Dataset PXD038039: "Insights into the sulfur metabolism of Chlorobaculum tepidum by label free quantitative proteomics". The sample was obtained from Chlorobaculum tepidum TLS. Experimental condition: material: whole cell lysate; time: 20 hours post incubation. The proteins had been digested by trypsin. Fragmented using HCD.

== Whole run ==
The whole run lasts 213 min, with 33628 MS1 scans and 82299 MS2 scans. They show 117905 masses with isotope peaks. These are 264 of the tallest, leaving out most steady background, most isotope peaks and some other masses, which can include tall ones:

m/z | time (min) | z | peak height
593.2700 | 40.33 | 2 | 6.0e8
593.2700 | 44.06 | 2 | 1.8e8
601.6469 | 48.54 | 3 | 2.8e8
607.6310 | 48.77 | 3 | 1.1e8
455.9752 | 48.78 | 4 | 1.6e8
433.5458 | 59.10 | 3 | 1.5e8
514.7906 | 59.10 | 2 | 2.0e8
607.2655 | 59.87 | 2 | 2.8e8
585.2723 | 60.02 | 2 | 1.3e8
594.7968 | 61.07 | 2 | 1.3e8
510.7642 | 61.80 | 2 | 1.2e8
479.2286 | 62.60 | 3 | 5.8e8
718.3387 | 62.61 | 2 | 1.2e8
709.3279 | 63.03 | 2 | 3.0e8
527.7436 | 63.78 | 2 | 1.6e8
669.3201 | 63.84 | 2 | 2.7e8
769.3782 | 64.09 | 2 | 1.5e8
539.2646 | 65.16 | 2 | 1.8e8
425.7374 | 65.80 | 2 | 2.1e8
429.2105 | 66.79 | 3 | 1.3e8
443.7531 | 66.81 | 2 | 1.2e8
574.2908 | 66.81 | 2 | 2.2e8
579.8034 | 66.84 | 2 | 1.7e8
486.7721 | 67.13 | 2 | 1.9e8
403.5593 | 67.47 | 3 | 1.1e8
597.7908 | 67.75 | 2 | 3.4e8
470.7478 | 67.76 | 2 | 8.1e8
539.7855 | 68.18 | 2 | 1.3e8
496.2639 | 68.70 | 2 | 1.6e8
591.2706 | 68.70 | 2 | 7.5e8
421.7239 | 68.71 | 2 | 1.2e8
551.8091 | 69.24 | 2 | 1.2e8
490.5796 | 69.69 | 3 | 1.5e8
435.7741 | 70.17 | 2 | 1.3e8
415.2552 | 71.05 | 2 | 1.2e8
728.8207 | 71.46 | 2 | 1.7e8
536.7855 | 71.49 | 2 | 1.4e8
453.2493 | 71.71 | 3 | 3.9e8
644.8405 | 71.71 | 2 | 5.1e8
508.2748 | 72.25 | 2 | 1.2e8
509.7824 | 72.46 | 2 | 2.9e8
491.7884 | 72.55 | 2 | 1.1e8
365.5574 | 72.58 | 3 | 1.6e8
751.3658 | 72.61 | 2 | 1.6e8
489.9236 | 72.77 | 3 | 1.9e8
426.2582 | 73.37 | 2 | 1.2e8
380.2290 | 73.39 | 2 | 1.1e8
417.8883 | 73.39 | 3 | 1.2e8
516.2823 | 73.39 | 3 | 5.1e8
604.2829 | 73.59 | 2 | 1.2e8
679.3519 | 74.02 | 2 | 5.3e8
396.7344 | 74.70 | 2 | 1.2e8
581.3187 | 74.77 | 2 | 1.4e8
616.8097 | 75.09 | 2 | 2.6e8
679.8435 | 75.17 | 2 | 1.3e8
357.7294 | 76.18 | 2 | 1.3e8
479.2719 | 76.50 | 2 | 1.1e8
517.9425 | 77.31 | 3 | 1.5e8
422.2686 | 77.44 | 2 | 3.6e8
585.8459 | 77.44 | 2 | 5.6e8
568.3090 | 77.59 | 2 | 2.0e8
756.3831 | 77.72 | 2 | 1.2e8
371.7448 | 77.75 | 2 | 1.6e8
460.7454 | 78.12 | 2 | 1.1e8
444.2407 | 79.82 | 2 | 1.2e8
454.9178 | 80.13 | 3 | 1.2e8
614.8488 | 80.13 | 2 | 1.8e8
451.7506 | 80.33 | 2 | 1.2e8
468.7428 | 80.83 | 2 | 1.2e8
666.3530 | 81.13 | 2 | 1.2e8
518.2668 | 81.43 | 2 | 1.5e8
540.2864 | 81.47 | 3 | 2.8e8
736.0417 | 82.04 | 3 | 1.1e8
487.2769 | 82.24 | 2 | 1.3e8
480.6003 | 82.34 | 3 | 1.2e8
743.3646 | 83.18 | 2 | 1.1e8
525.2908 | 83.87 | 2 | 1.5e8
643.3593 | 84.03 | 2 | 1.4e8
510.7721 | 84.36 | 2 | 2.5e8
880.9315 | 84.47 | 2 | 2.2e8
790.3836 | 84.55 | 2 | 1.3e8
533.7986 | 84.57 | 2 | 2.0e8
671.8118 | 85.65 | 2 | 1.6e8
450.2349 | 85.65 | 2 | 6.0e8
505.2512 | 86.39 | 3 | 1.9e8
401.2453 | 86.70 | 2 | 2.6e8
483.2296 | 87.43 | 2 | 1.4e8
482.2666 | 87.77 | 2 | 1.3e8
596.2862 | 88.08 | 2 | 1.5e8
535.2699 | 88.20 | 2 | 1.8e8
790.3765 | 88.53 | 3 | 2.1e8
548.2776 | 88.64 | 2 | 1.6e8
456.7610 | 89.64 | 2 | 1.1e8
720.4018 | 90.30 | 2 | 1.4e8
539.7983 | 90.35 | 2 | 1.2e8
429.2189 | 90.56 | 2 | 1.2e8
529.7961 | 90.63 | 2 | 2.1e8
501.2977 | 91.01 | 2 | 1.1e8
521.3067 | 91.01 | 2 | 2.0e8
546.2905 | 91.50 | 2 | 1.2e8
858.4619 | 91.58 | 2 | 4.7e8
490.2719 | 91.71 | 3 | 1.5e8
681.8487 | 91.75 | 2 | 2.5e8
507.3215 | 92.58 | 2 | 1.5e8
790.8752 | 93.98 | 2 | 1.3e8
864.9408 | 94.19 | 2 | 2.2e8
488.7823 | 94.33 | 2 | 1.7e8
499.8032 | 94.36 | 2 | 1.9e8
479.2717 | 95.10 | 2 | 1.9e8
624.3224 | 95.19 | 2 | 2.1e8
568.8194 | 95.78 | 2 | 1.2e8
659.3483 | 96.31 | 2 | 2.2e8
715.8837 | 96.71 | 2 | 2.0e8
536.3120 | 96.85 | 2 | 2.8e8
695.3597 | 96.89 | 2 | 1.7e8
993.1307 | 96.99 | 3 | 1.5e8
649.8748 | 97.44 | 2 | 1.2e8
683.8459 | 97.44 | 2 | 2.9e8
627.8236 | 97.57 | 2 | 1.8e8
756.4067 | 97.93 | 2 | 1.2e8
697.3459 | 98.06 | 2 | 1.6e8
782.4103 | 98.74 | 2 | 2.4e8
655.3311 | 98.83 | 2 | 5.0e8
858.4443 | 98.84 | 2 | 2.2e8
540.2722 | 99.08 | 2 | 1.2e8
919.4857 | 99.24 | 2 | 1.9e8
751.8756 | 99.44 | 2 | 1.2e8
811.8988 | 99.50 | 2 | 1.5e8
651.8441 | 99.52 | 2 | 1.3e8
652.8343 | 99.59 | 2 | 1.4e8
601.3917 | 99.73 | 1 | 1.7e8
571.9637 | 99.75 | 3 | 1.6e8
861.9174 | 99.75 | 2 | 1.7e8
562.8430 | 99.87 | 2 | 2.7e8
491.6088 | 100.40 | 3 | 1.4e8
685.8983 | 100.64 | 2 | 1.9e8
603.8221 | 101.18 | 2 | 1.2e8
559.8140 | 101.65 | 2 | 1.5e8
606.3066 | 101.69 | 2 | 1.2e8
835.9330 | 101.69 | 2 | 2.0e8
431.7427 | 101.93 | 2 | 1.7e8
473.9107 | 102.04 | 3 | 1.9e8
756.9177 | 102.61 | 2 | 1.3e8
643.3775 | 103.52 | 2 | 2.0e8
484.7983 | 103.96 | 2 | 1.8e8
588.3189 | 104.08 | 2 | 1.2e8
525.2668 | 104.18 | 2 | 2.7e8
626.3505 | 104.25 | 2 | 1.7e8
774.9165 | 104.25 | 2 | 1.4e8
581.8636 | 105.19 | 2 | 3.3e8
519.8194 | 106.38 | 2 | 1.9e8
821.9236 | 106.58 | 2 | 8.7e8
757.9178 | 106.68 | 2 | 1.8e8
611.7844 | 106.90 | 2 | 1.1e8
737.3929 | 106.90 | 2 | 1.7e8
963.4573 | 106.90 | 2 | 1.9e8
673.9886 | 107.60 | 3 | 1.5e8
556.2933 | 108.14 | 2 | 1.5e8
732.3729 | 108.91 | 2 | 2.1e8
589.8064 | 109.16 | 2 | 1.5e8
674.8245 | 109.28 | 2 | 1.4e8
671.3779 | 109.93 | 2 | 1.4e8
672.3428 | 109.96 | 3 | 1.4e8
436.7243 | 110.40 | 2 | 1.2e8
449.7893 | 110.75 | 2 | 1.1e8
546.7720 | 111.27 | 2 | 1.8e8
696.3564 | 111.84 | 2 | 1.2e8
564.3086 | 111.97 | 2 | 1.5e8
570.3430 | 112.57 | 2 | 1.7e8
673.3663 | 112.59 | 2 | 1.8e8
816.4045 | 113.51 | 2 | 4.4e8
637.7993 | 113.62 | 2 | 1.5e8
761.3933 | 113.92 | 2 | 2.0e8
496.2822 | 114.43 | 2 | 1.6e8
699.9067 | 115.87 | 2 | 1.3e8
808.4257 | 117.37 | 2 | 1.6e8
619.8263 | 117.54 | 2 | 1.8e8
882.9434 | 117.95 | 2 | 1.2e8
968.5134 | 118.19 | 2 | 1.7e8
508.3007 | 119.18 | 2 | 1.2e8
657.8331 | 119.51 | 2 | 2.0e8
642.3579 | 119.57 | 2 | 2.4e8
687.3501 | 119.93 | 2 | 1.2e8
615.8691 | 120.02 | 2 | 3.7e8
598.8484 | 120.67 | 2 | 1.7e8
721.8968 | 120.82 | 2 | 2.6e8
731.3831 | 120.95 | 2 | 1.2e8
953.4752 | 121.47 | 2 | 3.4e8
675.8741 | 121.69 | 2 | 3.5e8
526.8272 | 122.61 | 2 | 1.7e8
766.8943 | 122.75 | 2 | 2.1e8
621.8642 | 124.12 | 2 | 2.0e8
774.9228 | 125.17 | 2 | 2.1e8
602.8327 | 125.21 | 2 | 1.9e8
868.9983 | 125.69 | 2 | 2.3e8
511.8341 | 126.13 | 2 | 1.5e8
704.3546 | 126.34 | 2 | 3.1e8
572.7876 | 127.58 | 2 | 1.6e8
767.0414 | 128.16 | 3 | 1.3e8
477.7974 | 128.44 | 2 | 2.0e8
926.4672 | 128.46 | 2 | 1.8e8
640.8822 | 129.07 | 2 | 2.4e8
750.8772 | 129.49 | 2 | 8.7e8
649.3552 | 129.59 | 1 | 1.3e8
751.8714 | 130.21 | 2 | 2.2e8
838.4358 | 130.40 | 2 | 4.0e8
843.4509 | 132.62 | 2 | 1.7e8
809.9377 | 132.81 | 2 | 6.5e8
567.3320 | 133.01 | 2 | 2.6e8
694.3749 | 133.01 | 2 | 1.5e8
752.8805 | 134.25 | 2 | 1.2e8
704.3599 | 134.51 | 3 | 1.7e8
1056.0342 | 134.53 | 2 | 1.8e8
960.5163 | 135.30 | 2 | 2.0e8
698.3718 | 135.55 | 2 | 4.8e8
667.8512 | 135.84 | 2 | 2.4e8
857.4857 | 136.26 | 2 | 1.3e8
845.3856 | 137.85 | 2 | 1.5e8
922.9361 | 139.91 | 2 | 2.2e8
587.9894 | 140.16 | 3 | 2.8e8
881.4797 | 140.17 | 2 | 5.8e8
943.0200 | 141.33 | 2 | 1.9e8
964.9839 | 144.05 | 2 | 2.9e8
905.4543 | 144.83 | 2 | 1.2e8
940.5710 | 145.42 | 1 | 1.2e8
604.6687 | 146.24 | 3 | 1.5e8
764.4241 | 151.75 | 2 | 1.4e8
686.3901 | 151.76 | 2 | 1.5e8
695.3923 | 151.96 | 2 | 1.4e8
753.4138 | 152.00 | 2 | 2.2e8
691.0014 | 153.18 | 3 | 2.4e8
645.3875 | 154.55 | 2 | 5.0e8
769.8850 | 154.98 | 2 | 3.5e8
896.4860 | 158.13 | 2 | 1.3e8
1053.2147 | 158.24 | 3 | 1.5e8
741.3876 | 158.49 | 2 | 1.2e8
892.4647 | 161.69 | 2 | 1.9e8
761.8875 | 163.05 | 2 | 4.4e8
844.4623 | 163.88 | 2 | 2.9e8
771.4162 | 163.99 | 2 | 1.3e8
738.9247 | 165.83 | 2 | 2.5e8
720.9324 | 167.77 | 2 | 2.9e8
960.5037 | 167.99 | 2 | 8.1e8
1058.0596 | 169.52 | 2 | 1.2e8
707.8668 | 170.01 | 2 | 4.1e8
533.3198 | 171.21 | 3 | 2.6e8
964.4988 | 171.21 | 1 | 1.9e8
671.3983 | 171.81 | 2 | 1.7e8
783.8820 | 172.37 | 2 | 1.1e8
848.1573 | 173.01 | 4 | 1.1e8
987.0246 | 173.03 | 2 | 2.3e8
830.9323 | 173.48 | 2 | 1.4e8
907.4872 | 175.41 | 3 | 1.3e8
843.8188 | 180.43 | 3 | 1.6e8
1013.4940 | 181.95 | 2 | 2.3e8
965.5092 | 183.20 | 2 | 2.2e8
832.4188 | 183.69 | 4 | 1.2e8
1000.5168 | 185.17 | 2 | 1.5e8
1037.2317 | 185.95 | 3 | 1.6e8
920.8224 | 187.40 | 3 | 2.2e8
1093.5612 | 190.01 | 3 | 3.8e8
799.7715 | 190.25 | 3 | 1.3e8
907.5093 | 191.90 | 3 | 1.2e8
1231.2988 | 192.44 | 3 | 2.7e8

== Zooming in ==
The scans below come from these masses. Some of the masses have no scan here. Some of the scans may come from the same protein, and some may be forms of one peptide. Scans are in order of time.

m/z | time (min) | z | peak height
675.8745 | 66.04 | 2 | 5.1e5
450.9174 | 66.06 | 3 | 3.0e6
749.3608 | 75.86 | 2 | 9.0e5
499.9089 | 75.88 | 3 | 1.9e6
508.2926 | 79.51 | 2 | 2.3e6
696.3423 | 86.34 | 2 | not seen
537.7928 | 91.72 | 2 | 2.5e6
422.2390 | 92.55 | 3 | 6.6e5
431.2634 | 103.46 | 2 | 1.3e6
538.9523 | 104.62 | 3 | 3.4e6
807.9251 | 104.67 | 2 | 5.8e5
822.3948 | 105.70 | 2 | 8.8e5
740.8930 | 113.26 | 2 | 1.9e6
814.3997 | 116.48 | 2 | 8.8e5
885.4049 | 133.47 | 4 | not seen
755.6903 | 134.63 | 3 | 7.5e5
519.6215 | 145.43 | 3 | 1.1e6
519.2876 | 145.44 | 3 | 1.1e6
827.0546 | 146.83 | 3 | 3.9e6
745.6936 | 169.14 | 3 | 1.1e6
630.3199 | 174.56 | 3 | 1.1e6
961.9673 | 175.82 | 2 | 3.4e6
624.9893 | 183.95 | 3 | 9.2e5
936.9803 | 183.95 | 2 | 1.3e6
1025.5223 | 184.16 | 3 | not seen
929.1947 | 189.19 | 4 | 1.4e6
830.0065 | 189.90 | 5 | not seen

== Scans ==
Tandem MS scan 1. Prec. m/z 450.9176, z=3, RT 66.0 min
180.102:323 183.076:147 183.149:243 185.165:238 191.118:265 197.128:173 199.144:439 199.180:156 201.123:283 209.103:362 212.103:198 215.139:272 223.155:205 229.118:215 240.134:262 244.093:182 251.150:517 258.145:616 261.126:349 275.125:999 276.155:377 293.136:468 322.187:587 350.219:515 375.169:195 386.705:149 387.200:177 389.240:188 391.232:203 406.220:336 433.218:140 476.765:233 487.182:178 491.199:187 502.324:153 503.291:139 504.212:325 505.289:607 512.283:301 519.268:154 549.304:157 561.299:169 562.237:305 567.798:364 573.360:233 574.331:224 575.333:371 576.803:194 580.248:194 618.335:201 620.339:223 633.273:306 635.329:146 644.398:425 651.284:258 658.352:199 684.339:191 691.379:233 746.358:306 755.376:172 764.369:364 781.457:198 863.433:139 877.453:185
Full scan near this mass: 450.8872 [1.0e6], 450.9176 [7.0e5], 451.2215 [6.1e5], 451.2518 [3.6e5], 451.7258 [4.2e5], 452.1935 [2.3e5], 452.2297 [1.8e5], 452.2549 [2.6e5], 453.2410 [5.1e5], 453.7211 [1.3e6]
Interpretation: VVEAGNHAALLEK, probability 99%
Source protein: ABC transporter, ATP-binding protein (CT0215, Q8KFV5)
Peak labels: 199.144 = b2, 258.145 = y2-H2O, 276.155 = y2, 389.240 = y3, 391.232 = y7++, 476.765 = y9++, 502.324 = y4, 512.283 = y10++, 567.798 = y11-H2O++, 573.360 = y5, 576.803 = y11++, 644.398 = y6, 781.457 = y7
Probable co-eluting peptide: LM(+15.99)NEQDVVIHH (3+, m/z 450.89): 261.126 = b2, 293.136 = y2, 375.169 = b3, 406.220 = y3, 504.212 = b4, 505.289 = y4

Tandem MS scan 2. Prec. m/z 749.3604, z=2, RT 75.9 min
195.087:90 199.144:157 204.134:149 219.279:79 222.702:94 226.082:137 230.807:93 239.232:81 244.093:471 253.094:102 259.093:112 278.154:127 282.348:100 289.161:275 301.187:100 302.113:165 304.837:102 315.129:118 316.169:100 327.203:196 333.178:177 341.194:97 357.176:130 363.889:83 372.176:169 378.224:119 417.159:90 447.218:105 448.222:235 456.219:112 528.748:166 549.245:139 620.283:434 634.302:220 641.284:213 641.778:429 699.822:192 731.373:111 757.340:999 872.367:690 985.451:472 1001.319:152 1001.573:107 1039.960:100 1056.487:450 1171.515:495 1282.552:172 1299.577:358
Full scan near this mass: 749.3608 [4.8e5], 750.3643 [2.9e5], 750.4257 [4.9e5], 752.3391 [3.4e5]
Interpretation: VVQDAIDHAMENR, probability 99%
Source protein: ABC transporter, ATP-binding protein (CT0215, Q8KFV5)
Peak labels: 199.144 = b2, 244.093 = int QD, 253.094 = int DH, 289.161 = y2, 315.129 = int QDA, 327.203 = b3, 528.748 = y9++, 549.245 = y4, 620.283 = y5, 641.284 = y11-H2O++, 641.778 = y11-NH3++, 699.822 = y12++, 757.340 = y6, 872.367 = y7, 985.451 = y8, 1056.487 = y9, 1171.515 = y10, 1282.552 = y11-NH3, 1299.577 = y11

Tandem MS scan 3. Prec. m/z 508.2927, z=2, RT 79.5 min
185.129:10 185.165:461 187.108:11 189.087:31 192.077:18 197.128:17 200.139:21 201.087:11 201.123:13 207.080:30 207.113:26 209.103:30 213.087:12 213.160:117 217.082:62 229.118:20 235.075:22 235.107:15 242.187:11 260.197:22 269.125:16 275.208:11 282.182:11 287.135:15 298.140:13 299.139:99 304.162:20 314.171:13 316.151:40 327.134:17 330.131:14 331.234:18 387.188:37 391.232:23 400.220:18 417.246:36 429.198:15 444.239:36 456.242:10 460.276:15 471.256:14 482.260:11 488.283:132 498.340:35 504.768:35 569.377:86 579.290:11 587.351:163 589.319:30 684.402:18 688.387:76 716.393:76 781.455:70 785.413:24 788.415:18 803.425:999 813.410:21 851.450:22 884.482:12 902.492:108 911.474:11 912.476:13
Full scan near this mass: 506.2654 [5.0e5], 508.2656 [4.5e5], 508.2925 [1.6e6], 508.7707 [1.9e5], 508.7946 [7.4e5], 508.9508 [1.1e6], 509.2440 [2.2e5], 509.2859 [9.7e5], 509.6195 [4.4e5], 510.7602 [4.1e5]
Interpretation: LVSEVALER, probability 99%
Source protein: DNA repair protein RadA (radA, Q8KD59)
Peak labels: 185.129 = int AL, 185.165 = a2, 187.108 = int VS, 189.087 = int SE-CO, 201.123 = int EV-CO, 213.160 = b2, 217.082 = int SE, 229.118 = int EV, 282.182 = b3-H2O, 287.135 = y2-NH3, 298.140 = int VSE-H2O, 304.162 = y2, 314.171 = int ALE, 316.151 = int VSE, 387.188 = int SEVA, 400.220 = y3-NH3, 417.246 = y3, 471.256 = y4-NH3, 488.283 = y4, 587.351 = y5, 716.393 = y6, 785.413 = y7-H2O, 803.425 = y7, 884.482 = y8-H2O, 902.492 = y8
Probable co-eluting peptide: YYVEEALK (2+, m/z 507.76): 260.197 = y2, 327.134 = b2, 331.234 = y3, 460.276 = y4, 589.319 = y5, 688.387 = y6, 851.450 = y7

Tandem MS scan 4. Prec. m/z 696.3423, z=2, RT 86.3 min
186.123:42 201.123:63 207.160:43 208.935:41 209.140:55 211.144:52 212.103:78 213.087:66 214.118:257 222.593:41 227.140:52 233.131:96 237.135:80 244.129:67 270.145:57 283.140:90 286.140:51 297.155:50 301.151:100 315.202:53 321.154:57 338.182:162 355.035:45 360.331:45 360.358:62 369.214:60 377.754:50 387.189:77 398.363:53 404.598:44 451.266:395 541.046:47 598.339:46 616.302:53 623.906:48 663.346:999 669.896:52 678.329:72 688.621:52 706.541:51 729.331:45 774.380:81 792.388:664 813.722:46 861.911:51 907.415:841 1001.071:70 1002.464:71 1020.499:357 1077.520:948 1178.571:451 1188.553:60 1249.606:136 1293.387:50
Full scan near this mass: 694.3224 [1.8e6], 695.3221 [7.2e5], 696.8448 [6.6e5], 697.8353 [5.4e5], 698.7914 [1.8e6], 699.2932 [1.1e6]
Interpretation: AAATGLDEPDIYR, probability 99%
Source protein: TPR domain protein (CT1629, Q8KC01)
Peak labels: 186.123 = a3, 213.087 = int PD, 214.118 = b3, 244.129 = int AAT, 286.140 = int GLD, 297.155 = b4-H2O, 301.151 = int AATG, 321.154 = y2-NH3, 338.182 = y2, 387.189 = int TGLD, 451.266 = y3, 616.302 = y11-H2O++, 663.346 = y5, 774.380 = y6-H2O, 792.388 = y6, 907.415 = y7, 1020.499 = y8, 1077.520 = y9, 1178.571 = y10, 1249.606 = y11

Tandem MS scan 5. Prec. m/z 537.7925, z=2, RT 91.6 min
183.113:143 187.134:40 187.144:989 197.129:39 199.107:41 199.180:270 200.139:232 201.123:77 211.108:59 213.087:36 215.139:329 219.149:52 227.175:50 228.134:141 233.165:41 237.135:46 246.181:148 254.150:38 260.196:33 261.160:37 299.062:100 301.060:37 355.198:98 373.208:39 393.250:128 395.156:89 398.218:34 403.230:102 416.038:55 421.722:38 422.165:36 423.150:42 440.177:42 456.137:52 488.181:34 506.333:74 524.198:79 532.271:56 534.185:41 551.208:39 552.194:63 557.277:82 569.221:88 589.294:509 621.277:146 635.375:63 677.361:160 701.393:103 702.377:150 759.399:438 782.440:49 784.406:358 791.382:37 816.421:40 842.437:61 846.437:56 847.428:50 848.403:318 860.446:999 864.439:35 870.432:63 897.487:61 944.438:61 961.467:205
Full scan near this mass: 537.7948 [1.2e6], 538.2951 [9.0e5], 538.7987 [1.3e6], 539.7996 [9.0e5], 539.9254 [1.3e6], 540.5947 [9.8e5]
Interpretation: TLTGIGELDR, probability 99%
Source protein: DNA repair protein RadA (radA, Q8KD59)
Peak labels: 187.144 = a2, 197.129 = b2-H2O, 215.139 = b2, 228.134 = int GIG, 355.198 = b4-H2O, 373.208 = b4, 403.230 = y3, 421.722 = y8-H2O++, 532.271 = y4, 589.294 = y5, 702.377 = y6, 759.399 = y7, 842.437 = y8-H2O, 860.446 = y8

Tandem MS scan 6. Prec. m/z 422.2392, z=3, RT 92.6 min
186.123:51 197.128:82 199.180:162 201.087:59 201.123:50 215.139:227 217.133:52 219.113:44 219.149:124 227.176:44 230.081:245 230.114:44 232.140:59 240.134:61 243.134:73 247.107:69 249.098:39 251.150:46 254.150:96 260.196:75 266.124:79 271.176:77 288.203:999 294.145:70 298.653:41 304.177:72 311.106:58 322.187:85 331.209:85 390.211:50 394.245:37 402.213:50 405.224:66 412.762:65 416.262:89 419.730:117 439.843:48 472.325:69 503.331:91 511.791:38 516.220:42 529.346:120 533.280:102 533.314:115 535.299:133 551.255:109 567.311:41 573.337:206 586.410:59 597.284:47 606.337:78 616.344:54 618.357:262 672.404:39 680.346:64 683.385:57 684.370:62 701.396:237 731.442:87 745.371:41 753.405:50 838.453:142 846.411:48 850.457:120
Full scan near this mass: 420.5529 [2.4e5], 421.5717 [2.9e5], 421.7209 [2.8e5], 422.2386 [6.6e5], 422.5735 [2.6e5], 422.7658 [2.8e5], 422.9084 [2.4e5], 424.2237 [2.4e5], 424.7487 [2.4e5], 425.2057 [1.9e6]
Interpretation: LEALHQGLDIR, probability 99%
Source protein: Cell division protein FtsX (CT0315, Q8KFL1)
Peak labels: 215.139 = a2, 243.134 = b2, 271.176 = y2-NH3, 288.203 = y2, 322.187 = int ALH, 419.730 = y7++, 511.791 = y9++, 567.311 = y10-H2O++, 573.337 = y5, 683.385 = y6-H2O, 684.370 = y6-NH3, 701.396 = y6, 838.453 = y7

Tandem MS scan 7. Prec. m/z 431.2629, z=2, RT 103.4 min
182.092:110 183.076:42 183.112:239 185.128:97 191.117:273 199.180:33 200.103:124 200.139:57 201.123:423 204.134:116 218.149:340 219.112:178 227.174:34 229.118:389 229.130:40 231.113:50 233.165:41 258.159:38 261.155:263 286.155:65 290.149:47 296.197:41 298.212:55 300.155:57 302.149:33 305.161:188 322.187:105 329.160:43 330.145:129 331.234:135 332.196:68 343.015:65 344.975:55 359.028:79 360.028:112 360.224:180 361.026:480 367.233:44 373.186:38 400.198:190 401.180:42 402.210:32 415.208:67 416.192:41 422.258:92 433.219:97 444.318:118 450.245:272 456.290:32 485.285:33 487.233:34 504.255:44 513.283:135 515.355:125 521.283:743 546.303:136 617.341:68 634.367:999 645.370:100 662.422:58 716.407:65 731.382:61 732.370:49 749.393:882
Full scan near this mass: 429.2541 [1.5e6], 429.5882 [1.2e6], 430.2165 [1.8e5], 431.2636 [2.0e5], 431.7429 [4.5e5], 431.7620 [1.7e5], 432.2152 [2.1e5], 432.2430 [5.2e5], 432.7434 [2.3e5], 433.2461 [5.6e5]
Interpretation: QAFALLAK, probability 99%
Source protein: TPR domain protein (CT1629, Q8KC01)
Peak labels: 182.092 = b2-H2O, 183.076 = b2-NH3, 200.103 = b2, 200.139 = y2-H2O, 201.123 = y2-NH3, 218.149 = y2, 290.149 = int AFA, 298.212 = int ALL, 329.160 = b3-H2O, 330.145 = b3-NH3, 331.234 = y3, 332.196 = int FAL, 367.233 = y7++, 400.198 = b4-H2O, 401.180 = b4-NH3, 422.258 = parent-H2O++, 444.318 = y4, 513.283 = b5-H2O, 515.355 = y5, 662.422 = y6
Probable co-eluting peptide: LDLAQFR (2+, m/z 431.74): 229.118 = b2, 322.187 = y2, 450.245 = y3, 521.283 = y4, 634.367 = y5, 749.393 = y6

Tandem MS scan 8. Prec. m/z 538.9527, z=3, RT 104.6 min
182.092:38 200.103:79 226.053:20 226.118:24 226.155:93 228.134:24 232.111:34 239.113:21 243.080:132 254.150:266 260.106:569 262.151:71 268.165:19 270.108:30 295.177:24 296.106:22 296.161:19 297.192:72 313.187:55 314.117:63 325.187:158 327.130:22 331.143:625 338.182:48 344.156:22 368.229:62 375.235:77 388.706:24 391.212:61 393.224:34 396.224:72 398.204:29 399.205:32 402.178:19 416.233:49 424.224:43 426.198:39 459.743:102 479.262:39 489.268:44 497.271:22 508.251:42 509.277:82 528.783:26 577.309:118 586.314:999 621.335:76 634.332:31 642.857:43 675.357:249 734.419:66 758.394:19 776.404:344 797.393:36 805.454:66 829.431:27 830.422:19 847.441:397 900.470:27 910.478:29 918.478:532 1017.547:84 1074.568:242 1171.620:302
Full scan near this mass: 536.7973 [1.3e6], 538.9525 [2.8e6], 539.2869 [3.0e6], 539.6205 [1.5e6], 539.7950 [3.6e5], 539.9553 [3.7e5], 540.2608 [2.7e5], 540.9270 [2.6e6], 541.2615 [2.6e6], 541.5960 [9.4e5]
Interpretation: MQAIPGVAATHYISR, probability 99%
Source protein: Cell division protein FtsX (CT0315, Q8KFL1)
Peak labels: 200.103 = int QA, 228.134 = int GVA, 232.111 = a2, 239.113 = int TH, 243.080 = b2-NH3, 254.150 = int PGV, 260.106 = b2, 262.151 = y2, 268.165 = int IPG, 313.187 = int QAI, 314.117 = b3-NH3, 325.187 = int PGVA, 331.143 = b3, 338.182 = y5++, 375.235 = y3, 388.706 = y6++, 396.224 = int PGVAA, 402.178 = int THY, 424.224 = y7++, 459.743 = y8++, 497.271 = int PGVAAT, 509.277 = y9++, 528.783 = y10-H2O++, 577.309 = y11-H2O++, 586.314 = y11++, 642.857 = y12++, 675.357 = y5, 758.394 = y6-H2O, 776.404 = y6, 829.431 = y7-H2O, 830.422 = y7-NH3, 847.441 = y7, 900.470 = y8-H2O, 918.478 = y8, 1017.547 = y9, 1074.568 = y10, 1171.620 = y11

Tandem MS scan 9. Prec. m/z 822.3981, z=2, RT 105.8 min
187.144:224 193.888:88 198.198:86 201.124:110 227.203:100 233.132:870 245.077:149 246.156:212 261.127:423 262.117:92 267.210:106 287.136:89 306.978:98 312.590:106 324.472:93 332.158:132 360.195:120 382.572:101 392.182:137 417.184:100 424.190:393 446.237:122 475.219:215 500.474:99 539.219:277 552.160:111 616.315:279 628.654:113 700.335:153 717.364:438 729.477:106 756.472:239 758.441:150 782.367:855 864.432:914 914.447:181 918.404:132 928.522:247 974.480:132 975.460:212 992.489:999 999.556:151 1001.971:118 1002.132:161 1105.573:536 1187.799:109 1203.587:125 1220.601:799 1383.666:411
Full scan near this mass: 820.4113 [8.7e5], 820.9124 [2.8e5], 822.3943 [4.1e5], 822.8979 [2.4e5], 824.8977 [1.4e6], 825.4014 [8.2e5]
Interpretation: M(+15.99)LYDIQFTGQAANR, probability 99%
Source protein: ABC transporter, ATP-binding protein (CT0215, Q8KFV5)
Peak labels: 233.132 = a2, 261.127 = b2, 287.136 = int TGQ, 360.195 = y3, 392.182 = int LYD, 424.190 = b3, 475.219 = b4-CH4SO, 539.219 = b4, 616.315 = y6, 700.335 = y7-NH3, 717.364 = y7, 864.432 = y8, 974.480 = y9-H2O, 975.460 = y9-NH3, 992.489 = y9, 1105.573 = y10, 1220.601 = y11, 1383.666 = y12

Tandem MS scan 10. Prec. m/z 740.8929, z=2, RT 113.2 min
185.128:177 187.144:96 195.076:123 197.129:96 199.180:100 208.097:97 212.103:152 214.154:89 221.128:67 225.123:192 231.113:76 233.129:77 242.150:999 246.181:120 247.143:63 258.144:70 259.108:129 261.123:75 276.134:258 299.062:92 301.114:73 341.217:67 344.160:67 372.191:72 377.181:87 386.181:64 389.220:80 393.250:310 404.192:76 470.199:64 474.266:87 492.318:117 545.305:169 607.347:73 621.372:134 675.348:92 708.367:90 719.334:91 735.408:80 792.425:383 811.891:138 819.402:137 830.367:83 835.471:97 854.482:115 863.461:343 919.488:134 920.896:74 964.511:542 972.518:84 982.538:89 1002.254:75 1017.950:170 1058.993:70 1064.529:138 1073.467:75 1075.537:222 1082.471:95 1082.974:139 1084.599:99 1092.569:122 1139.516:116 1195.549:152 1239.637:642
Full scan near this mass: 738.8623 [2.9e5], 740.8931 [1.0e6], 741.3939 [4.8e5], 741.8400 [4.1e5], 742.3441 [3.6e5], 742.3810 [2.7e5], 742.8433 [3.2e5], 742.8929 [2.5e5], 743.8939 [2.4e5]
Interpretation: LQFQTAGQDVFVK, probability 99%
Source protein: DNA repair protein RadA (radA, Q8KD59)
Peak labels: 214.154 = a2, 225.123 = b2-NH3, 242.150 = b2, 246.181 = y2, 247.143 = int VF, 276.134 = int QF, 301.114 = int GQD, 372.191 = b3-NH3, 377.181 = int FQT, 389.220 = b3, 393.250 = y3, 404.192 = int QFQ, 492.318 = y4, 607.347 = y5, 675.348 = y12-H2O++, 735.408 = y6, 792.425 = y7, 863.461 = y8, 964.511 = y9, 1075.537 = y10-NH3, 1092.569 = y10, 1239.637 = y11

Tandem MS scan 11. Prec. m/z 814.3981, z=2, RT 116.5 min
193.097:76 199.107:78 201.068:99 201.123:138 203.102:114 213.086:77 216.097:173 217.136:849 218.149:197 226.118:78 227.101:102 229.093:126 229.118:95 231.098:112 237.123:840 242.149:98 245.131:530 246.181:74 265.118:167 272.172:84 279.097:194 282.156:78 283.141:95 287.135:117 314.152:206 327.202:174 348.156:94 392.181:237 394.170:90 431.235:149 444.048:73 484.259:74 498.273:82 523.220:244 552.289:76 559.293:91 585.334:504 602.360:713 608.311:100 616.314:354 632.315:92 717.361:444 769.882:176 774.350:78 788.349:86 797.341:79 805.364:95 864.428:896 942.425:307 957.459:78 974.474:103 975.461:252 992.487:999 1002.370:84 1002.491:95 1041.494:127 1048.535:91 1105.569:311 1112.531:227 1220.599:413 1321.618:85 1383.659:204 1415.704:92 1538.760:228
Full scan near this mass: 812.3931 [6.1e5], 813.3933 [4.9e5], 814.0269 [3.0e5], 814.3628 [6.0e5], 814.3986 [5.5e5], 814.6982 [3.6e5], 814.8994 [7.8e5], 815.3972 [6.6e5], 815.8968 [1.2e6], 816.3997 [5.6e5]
Against scan 9, this peptide measures about 16.00 Da lighter. Recurring here: that scan's y6, y7, y8, y9, y10, y11 and y12. Moved by the same mass: that scan's b2 to 245.131, b4 to 523.220.
Interpretation: MLYDIQFTGQAANR, probability 99%
Source protein: ABC transporter, ATP-binding protein (CT0215, Q8KFV5)
Peak labels: 201.123 = int DI-CO, 217.136 = a2, 229.118 = int DI, 242.149 = int IQ, 245.131 = b2, 279.097 = int YD, 287.135 = int TGQ, 392.181 = int LYD, 431.235 = y4, 523.220 = b4, 559.293 = y5, 616.314 = y6, 717.361 = y7, 864.428 = y8, 974.474 = y9-H2O, 975.461 = y9-NH3, 992.487 = y9, 1105.569 = y10, 1220.599 = y11, 1321.618 = b12-H2O, 1383.659 = y12

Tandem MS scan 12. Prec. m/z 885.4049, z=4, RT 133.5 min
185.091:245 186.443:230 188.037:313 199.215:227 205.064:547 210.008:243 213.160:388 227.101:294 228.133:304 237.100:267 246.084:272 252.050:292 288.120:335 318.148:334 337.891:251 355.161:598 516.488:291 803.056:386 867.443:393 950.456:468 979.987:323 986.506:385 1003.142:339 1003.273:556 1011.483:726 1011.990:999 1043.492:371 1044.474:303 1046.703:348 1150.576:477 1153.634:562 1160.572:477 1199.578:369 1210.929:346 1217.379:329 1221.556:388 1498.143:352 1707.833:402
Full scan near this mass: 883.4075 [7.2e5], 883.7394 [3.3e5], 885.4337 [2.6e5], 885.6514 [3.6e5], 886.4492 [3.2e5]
Interpretation: not identified

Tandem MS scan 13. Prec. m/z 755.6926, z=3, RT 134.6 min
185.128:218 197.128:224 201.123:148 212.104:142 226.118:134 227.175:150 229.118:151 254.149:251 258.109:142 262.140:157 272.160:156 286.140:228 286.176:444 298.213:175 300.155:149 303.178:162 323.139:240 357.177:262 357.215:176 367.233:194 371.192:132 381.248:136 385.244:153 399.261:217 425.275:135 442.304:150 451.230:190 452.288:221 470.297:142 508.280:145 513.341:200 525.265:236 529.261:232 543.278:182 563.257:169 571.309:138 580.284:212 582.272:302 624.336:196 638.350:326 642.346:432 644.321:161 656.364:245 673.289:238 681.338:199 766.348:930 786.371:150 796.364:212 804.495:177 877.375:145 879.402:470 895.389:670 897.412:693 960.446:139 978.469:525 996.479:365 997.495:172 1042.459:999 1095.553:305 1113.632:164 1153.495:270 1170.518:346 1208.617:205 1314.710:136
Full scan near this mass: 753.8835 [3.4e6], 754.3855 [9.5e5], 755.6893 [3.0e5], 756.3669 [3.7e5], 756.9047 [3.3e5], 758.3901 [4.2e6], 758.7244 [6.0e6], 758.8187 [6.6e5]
Interpretation: ALEHMVDTVVQFEGENYQR, probability 99%
Source protein: DNA repair protein RadA (radA, Q8KD59)
Peak labels: 185.128 = b2, 201.123 = int TV, 226.118 = b4++, 286.176 = a3, 303.178 = y2, 451.230 = b4, 563.257 = y4-NH3, 580.284 = y4, 582.272 = b5, 681.338 = b6, 766.348 = y6, 796.364 = b7, 877.375 = y7-H2O, 879.402 = b8-H2O, 895.389 = y7, 897.412 = b8, 978.469 = b9-H2O, 996.479 = b9, 1042.459 = y8, 1095.553 = b10, 1153.495 = y9-NH3, 1170.518 = y9

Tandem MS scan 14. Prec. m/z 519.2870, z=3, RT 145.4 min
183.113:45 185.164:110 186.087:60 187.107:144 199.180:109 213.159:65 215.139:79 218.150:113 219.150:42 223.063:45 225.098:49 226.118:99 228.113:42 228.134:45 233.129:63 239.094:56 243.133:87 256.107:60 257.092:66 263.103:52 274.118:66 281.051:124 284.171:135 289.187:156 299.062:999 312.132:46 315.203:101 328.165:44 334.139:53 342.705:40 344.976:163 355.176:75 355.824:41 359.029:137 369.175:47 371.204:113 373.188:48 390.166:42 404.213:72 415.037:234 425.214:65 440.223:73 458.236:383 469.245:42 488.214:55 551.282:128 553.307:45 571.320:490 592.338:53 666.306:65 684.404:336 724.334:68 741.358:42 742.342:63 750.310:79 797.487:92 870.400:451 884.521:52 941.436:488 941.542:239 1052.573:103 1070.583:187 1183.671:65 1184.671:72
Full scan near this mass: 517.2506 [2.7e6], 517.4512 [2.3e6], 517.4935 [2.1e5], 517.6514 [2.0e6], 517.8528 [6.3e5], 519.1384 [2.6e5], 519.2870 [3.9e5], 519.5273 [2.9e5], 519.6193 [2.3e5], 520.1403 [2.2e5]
Interpretation: WSVLEGSLLLSSHK, probability 99%
Source protein: TPR domain protein (CT1629, Q8KC01)
Peak labels: 256.107 = b2-H2O, 274.118 = b2, 284.171 = y2, 312.132 = int SSH, 342.705 = y6++, 355.176 = b3-H2O, 371.204 = y3, 373.188 = b3, 425.214 = int LSSH, 440.223 = y4-H2O, 458.236 = y4, 553.307 = y5-H2O, 571.320 = y5, 592.338 = y11++, 684.404 = y6, 741.358 = b7-H2O, 797.487 = y7, 884.521 = y8, 941.542 = y9, 1052.573 = y10-H2O, 1070.583 = y10, 1183.671 = y11, 1184.671 = y11 isotope

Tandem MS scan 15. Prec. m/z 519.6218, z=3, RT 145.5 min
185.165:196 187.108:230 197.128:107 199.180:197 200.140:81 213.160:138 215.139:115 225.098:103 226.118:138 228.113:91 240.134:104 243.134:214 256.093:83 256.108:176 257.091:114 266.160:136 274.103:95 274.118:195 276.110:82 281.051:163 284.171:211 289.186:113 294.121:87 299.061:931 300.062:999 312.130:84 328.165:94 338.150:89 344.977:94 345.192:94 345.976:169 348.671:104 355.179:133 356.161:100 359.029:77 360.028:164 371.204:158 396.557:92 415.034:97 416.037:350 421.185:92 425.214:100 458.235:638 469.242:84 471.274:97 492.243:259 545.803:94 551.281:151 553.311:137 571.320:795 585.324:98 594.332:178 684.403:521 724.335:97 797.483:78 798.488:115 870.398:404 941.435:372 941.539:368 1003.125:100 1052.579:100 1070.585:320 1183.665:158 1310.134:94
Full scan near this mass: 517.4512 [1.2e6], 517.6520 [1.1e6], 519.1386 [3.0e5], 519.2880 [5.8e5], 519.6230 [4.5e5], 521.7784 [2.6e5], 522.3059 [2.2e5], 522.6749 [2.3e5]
Interpretation: WSVLEGSLLLSSHK isolated at M+1, probability 99%
Source protein: TPR domain protein (CT1629, Q8KC01)
Peak labels: 256.093 = int EGS-H2O, 256.108 = b2-H2O, 266.160 = y2-H2O, 274.103 = int EGS, 274.118 = b2, 284.171 = y2, 294.121 = int SSH-H2O, 312.130 = int SSH, 345.192 = a3, 355.179 = b3-H2O, 371.204 = y3, 425.214 = int LSSH, 458.235 = y4, 471.274 = y9++, 553.311 = y5-H2O, 571.320 = y5, 684.403 = y6, 797.483 = y7, 798.488 = y7 isotope, 941.539 = y9, 1052.579 = y10-H2O, 1070.585 = y10, 1183.665 = y11

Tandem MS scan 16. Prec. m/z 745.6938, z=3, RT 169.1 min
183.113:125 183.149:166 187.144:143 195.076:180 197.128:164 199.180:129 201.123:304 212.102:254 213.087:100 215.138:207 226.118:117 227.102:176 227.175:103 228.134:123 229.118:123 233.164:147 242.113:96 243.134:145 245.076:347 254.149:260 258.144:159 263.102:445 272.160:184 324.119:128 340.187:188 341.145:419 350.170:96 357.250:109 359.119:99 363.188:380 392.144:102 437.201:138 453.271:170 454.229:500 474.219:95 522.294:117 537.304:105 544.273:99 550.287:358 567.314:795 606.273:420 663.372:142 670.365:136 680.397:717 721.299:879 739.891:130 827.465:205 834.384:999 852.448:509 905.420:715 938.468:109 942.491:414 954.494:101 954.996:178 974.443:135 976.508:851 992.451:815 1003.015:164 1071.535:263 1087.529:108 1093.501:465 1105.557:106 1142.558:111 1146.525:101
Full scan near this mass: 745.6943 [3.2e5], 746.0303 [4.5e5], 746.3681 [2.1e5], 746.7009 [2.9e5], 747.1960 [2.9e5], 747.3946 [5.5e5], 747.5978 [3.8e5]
Interpretation: NPELLIFDEATSALDNESEK, probability 99%
Source protein: ABC transporter, ATP-binding protein (CT0215, Q8KFV5)
Peak labels: 195.076 = b2-NH3, 199.180 = int LL-CO, 201.123 = int LD-CO, 212.102 = b2, 215.138 = int EL-CO, 227.102 = int PE, 227.175 = int LL, 229.118 = int LD, 243.134 = int EL, 245.076 = int DE, 254.149 = int SAL-H2O, 258.144 = y2-H2O, 263.102 = int FD, 272.160 = int SAL, 324.119 = b3-NH3, 340.187 = int PEL, 341.145 = b3, 359.119 = int DNE, 363.188 = y3, 392.144 = int FDE, 437.201 = b4-NH3, 453.271 = int PELL, 454.229 = b4, 474.219 = y4-H2O, 550.287 = b5-NH3, 567.314 = b5, 606.273 = y5, 663.372 = b6-NH3, 680.397 = b6, 721.299 = y6, 827.465 = b7, 834.384 = y7, 905.420 = y8, 942.491 = b8, 974.443 = y9-H2O, 992.451 = y9, 1071.535 = b9, 1093.501 = y10, 1146.525 = y11-H2O

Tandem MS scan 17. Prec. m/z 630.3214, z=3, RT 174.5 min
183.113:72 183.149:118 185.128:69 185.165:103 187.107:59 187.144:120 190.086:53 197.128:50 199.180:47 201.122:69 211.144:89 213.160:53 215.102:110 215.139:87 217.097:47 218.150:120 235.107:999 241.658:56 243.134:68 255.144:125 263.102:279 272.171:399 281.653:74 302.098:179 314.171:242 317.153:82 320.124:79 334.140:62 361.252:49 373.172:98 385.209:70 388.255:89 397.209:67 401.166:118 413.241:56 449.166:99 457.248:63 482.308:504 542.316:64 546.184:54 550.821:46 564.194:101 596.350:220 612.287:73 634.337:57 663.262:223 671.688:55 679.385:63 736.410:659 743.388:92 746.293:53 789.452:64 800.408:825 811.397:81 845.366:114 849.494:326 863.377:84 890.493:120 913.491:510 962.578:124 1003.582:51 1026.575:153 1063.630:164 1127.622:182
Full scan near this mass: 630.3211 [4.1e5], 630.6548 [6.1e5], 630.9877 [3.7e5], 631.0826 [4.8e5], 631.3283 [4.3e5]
Interpretation: DFGEDVVTILGM(+15.99)NPLPR, probability 99%
Source protein: Cell division protein FtsX (CT0315, Q8KFL1)
Peak labels: 183.113 = int VT-H2O, 183.149 = int PL-CO, 187.107 = int DV-CO, 187.144 = int TI-CO, 197.128 = int TI-H2O, 201.122 = int VT, 211.144 = int PL, 215.102 = int DV, 215.139 = int TI, 235.107 = a2, 241.658 = y4++, 255.144 = y2-NH3, 263.102 = b2, 272.171 = y2, 302.098 = int GED, 314.171 = int DVV, 320.124 = b3, 334.140 = int FGE, 401.166 = int GEDV, 449.166 = b4, 457.248 = y8++, 482.308 = y4, 546.184 = b5-H2O, 564.194 = b5, 596.350 = y5, 663.262 = b6, 679.385 = y6-CH4SO, 736.410 = y7-CH4SO, 743.388 = y6, 800.408 = y7, 845.366 = b8-H2O, 849.494 = y8-CH4SO, 863.377 = b8, 913.491 = y8, 962.578 = y9-CH4SO, 1026.575 = y9, 1063.630 = y10-CH4SO, 1127.622 = y10

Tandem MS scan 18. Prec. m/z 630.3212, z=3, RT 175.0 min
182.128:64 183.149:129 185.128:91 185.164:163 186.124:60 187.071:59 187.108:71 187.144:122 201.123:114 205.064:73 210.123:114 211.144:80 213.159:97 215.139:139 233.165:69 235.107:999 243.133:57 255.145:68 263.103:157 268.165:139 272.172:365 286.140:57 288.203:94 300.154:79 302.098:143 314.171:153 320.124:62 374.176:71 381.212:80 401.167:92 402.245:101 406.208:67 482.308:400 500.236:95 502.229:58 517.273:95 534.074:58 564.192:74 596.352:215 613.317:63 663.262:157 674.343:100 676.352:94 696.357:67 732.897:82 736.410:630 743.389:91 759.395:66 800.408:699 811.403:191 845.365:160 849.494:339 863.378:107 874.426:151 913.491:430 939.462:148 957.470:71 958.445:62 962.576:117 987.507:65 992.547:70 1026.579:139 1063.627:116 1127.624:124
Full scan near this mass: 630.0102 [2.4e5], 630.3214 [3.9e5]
Same precursor as scan 17. The peaks in common include scan 17's y2, y4, y5, y6, y7, y8, y9 and y10.
Interpretation: DFGEDVVTILGM(+15.99)NPLPR, probability 99%
Source protein: Cell division protein FtsX (CT0315, Q8KFL1)
Peak labels: 183.149 = int PL-CO, 187.071 = int GE, 187.144 = int TI-CO, 201.123 = int VT, 205.064 = int GM(+15.99), 211.144 = int PL, 215.139 = int TI, 235.107 = a2, 255.145 = y2-NH3, 263.103 = b2, 272.172 = y2, 302.098 = int GED, 314.171 = int DVV, 320.124 = b3, 401.167 = int GEDV, 482.308 = y4, 564.192 = b5, 596.352 = y5, 663.262 = b6, 736.410 = y7-CH4SO, 743.389 = y6, 800.408 = y7, 845.365 = b8-H2O, 849.494 = y8-CH4SO, 863.378 = b8, 913.491 = y8, 958.445 = b9-H2O, 962.576 = y9-CH4SO, 1026.579 = y9, 1063.627 = y10-CH4SO, 1127.624 = y10

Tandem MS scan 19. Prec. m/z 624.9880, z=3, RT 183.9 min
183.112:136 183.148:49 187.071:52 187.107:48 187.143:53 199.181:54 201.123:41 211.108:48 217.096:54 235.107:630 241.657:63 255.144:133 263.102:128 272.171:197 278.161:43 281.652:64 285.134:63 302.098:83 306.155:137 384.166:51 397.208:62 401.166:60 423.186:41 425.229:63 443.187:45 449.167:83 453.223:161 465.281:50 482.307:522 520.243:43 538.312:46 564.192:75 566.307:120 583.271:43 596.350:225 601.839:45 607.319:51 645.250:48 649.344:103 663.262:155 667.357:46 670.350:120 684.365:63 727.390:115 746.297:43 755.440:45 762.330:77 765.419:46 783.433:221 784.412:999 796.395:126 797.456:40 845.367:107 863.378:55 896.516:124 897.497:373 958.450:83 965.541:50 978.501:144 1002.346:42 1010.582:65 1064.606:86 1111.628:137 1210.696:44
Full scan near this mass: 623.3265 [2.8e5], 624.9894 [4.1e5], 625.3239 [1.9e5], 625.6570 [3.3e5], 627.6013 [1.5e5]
Relative to scan 18, this peptide measures about 16.00 Da lighter. The peaks in common include scan 18's b2, b5, b6, b8, y2, y4 and y5. Shifted by that mass: that scan's y6 to 727.390, y7 to 784.412, y8 to 897.497, y9 to 1010.582, y10 to 1111.628.
Interpretation: DFGEDVVTILGMNPLPR, probability 99%
Source protein: Cell division protein FtsX (CT0315, Q8KFL1)
Peak labels: 183.112 = int VT-H2O, 187.071 = int GE, 201.123 = int VT, 235.107 = a2, 241.657 = y4++, 255.144 = y2-NH3, 263.102 = b2, 272.171 = y2, 302.098 = int GED, 401.166 = int GEDV, 449.167 = b4, 465.281 = y4-NH3, 482.307 = y4, 564.192 = b5, 596.350 = y5, 645.250 = b6-H2O, 663.262 = b6, 727.390 = y6, 762.330 = b7, 784.412 = y7, 845.367 = b8-H2O, 863.378 = b8, 897.497 = y8, 958.450 = b9-H2O, 1010.582 = y9, 1111.628 = y10, 1210.696 = y11

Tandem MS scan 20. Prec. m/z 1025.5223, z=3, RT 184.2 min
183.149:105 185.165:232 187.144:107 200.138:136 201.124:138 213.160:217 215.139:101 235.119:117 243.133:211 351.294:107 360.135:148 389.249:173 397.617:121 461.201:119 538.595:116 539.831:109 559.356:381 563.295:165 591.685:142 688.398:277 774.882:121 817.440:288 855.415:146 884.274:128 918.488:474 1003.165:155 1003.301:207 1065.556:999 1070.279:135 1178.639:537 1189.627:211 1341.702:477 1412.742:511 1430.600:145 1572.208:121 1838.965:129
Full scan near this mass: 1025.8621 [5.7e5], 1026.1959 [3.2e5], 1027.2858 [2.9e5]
Interpretation: VLDLDPHNTLAMNNLAYLFTEEGITLR isolated at M+1, probability 40%; or VLDLDPHNTLAMN(+0.98)NLAYLFTEEGITLR, probability 30%; or VLDLDPHNTLAMNN(+0.98)LAYLFTEEGITLR, probability 20%
Either deamidation, or the instrument picked a heavier isotope.
Source protein: TPR domain protein (CT1629, Q8KC01)
Peak labels under the best match: 185.165 = a2, 187.144 = int TL-CO, 213.160 = b2, 215.139 = int TL, 235.119 = int PH, 360.135 = int MNN, 389.249 = y3, 559.356 = y5, 563.295 = int PHNTL, 688.398 = y6, 774.882 = b14++, 817.440 = y7, 918.488 = y8, 1065.556 = y9, 1178.639 = y10, 1189.627 = b11, 1341.702 = y11, 1412.742 = y12

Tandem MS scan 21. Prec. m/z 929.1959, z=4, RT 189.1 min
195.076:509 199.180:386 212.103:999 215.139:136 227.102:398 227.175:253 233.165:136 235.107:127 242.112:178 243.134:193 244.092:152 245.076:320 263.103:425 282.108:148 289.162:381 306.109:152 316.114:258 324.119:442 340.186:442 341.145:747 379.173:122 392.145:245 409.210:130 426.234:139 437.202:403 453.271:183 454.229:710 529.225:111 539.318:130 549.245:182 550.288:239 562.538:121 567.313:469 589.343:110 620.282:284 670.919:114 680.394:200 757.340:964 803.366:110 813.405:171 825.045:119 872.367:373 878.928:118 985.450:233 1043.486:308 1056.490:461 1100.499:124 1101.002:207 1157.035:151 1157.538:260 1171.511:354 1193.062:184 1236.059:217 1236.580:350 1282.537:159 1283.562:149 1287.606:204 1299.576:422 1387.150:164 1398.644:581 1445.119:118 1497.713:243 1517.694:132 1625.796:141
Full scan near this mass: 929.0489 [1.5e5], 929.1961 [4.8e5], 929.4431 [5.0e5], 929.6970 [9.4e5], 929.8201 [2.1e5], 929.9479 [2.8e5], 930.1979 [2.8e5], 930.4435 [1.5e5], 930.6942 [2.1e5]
Against scan 16, this peptide measures about 1478.69 Da heavier. The peaks in common include that scan's b2, b3, b4, b5 and b6.
Interpretation: NPELLIFDEATSALDNESEKVVQDAIDHAMENR, probability 99%
Source protein: ABC transporter, ATP-binding protein (CT0215, Q8KFV5)
Peak labels: 195.076 = b2-NH3, 199.180 = int LL-CO, 212.103 = b2, 215.139 = int EL-CO, 227.102 = int PE, 227.175 = int LL, 235.107 = int FD-CO, 243.134 = int EL, 244.092 = int NE, 245.076 = int DE, 263.103 = int FD, 289.162 = y2, 316.114 = int DEA, 324.119 = b3-NH3, 340.186 = int PEL, 341.145 = b3, 379.173 = y6++, 392.145 = int FDE, 426.234 = a4, 437.202 = b4-NH3, 453.271 = int PELL, 454.229 = b4, 539.318 = a5, 549.245 = y4, 550.288 = b5-NH3, 567.313 = b5, 620.282 = y5, 680.394 = b6, 757.340 = y6, 813.405 = y14++, 872.367 = y7, 985.450 = y8, 1056.490 = y9, 1100.499 = y19++, 1101.002 = y19++ isotope, 1157.035 = y20++, 1157.538 = y20++ isotope, 1171.511 = y10, 1282.537 = y11-NH3, 1299.576 = y11, 1398.644 = y12, 1497.713 = y13, 1517.694 = y27++, 1625.796 = y14

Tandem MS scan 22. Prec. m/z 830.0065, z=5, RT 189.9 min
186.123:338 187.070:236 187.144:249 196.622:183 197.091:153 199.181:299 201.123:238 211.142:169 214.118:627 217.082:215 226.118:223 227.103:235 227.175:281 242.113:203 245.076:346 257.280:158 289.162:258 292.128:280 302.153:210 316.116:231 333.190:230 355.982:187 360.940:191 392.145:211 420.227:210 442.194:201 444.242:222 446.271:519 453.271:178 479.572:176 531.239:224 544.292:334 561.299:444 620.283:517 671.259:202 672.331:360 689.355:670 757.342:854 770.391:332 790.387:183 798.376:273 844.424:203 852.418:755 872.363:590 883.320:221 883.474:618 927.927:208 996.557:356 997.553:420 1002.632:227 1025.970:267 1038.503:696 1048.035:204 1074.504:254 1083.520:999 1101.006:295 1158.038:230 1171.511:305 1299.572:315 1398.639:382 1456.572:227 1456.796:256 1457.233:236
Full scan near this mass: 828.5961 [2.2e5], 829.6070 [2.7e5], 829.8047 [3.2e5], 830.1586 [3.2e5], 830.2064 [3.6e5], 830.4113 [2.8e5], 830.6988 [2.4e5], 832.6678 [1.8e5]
Interpretation: AMVKNPELLIFDEATSALDNESEKVVQDAIDHAMENR isolated at M+3, probability 60%; or AMVKNPELLIFDEATSALDN(+0.98)ESEKVVQDAIDHAMENR isolated at M+2, probability 25%
Either deamidation, or the instrument picked a heavier isotope.
Source protein: ABC transporter, ATP-binding protein (CT0215, Q8KFV5)
Peak labels under the best match: 289.162 = y2, 302.153 = b3, 316.116 = int DEA, 392.145 = int FDE, 453.271 = int PELL, 531.239 = y4-H2O, 544.292 = b5, 620.283 = y5, 757.342 = y6, 770.391 = b7, 872.363 = y7, 883.474 = b8, 996.557 = b9, 997.553 = b9 isotope, 1171.511 = y10, 1299.572 = y11, 1398.639 = y12

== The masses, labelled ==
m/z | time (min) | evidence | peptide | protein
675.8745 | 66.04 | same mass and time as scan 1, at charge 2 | VVEAGNHAALLEK | ABC transporter, ATP-binding protein (Q8KFV5)
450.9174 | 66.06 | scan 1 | VVEAGNHAALLEK | ABC transporter, ATP-binding protein (Q8KFV5)
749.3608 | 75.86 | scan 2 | VVQDAIDHAMENR | ABC transporter, ATP-binding protein (Q8KFV5)
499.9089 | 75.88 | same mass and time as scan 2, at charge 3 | VVQDAIDHAMENR | ABC transporter, ATP-binding protein (Q8KFV5)
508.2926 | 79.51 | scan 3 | LVSEVALER | radA
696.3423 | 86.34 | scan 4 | AAATGLDEPDIYR | TPR domain protein (Q8KC01)
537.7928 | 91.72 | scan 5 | TLTGIGELDR | radA
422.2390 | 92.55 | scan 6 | LEALHQGLDIR | Cell division protein FtsX (Q8KFL1)
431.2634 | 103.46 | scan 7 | QAFALLAK | TPR domain protein (Q8KC01)
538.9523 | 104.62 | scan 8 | MQAIPGVAATHYISR | Cell division protein FtsX (Q8KFL1)
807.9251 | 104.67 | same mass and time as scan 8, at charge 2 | MQAIPGVAATHYISR | Cell division protein FtsX (Q8KFL1)
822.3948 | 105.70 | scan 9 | M(+15.99)LYDIQFTGQAANR | ABC transporter, ATP-binding protein (Q8KFV5)
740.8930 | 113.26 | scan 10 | LQFQTAGQDVFVK | radA
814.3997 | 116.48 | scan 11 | MLYDIQFTGQAANR | ABC transporter, ATP-binding protein (Q8KFV5)
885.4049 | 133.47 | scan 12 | unassigned | -
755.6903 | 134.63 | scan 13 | ALEHMVDTVVQFEGENYQR | radA
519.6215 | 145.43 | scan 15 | WSVLEGSLLLSSHK isolated at M+1 | TPR domain protein (Q8KC01)
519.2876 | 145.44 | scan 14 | WSVLEGSLLLSSHK | TPR domain protein (Q8KC01)
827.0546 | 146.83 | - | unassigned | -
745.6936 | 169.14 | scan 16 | NPELLIFDEATSALDNESEK | ABC transporter, ATP-binding protein (Q8KFV5)
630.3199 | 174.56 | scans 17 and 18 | DFGEDVVTILGM(+15.99)NPLPR | Cell division protein FtsX (Q8KFL1)
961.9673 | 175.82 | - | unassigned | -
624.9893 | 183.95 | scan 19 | DFGEDVVTILGMNPLPR | Cell division protein FtsX (Q8KFL1)
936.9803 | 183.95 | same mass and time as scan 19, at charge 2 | DFGEDVVTILGMNPLPR | Cell division protein FtsX (Q8KFL1)
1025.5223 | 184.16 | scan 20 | VLDLDPHNTLAMNNLAYLFTEEGITLR isolated at M+1 (uncertain) | TPR domain protein (Q8KC01)
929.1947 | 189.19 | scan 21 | NPELLIFDEATSALDNESEKVVQDAIDHAMENR | ABC transporter, ATP-binding protein (Q8KFV5)
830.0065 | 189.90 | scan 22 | AMVKNPELLIFDEATSALDNESEKVVQDAIDHAMENR isolated at M+3 (uncertain) | ABC transporter, ATP-binding protein (Q8KFV5)

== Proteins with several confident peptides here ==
- Scans 1, 2, 9, 11, 16, 21 and 22: 6 peptides of ABC transporter, ATP-binding protein (CT0215, Q8KFV5). These scans cover residues 523-559, 585-597 and 603-616 of its 620 residues.
- Scans 3, 5, 10 and 13: 4 peptides of DNA repair protein RadA (radA, Q8KD59). These scans cover residues 71-80, 146-154, 225-243 and 342-354 of its 456 residues.
- Scans 4, 7, 14, 15 and 20: 4 peptides of TPR domain protein (CT1629, Q8KC01). These scans cover residues 351-358, 370-383, 434-460 and 503-515 of its 551 residues.
- Scans 6, 8, 17, 18 and 19: 3 peptides of Cell division protein FtsX (CT0315, Q8KFL1). These scans cover residues 72-86, 96-112 and 135-145 of its 284 residues.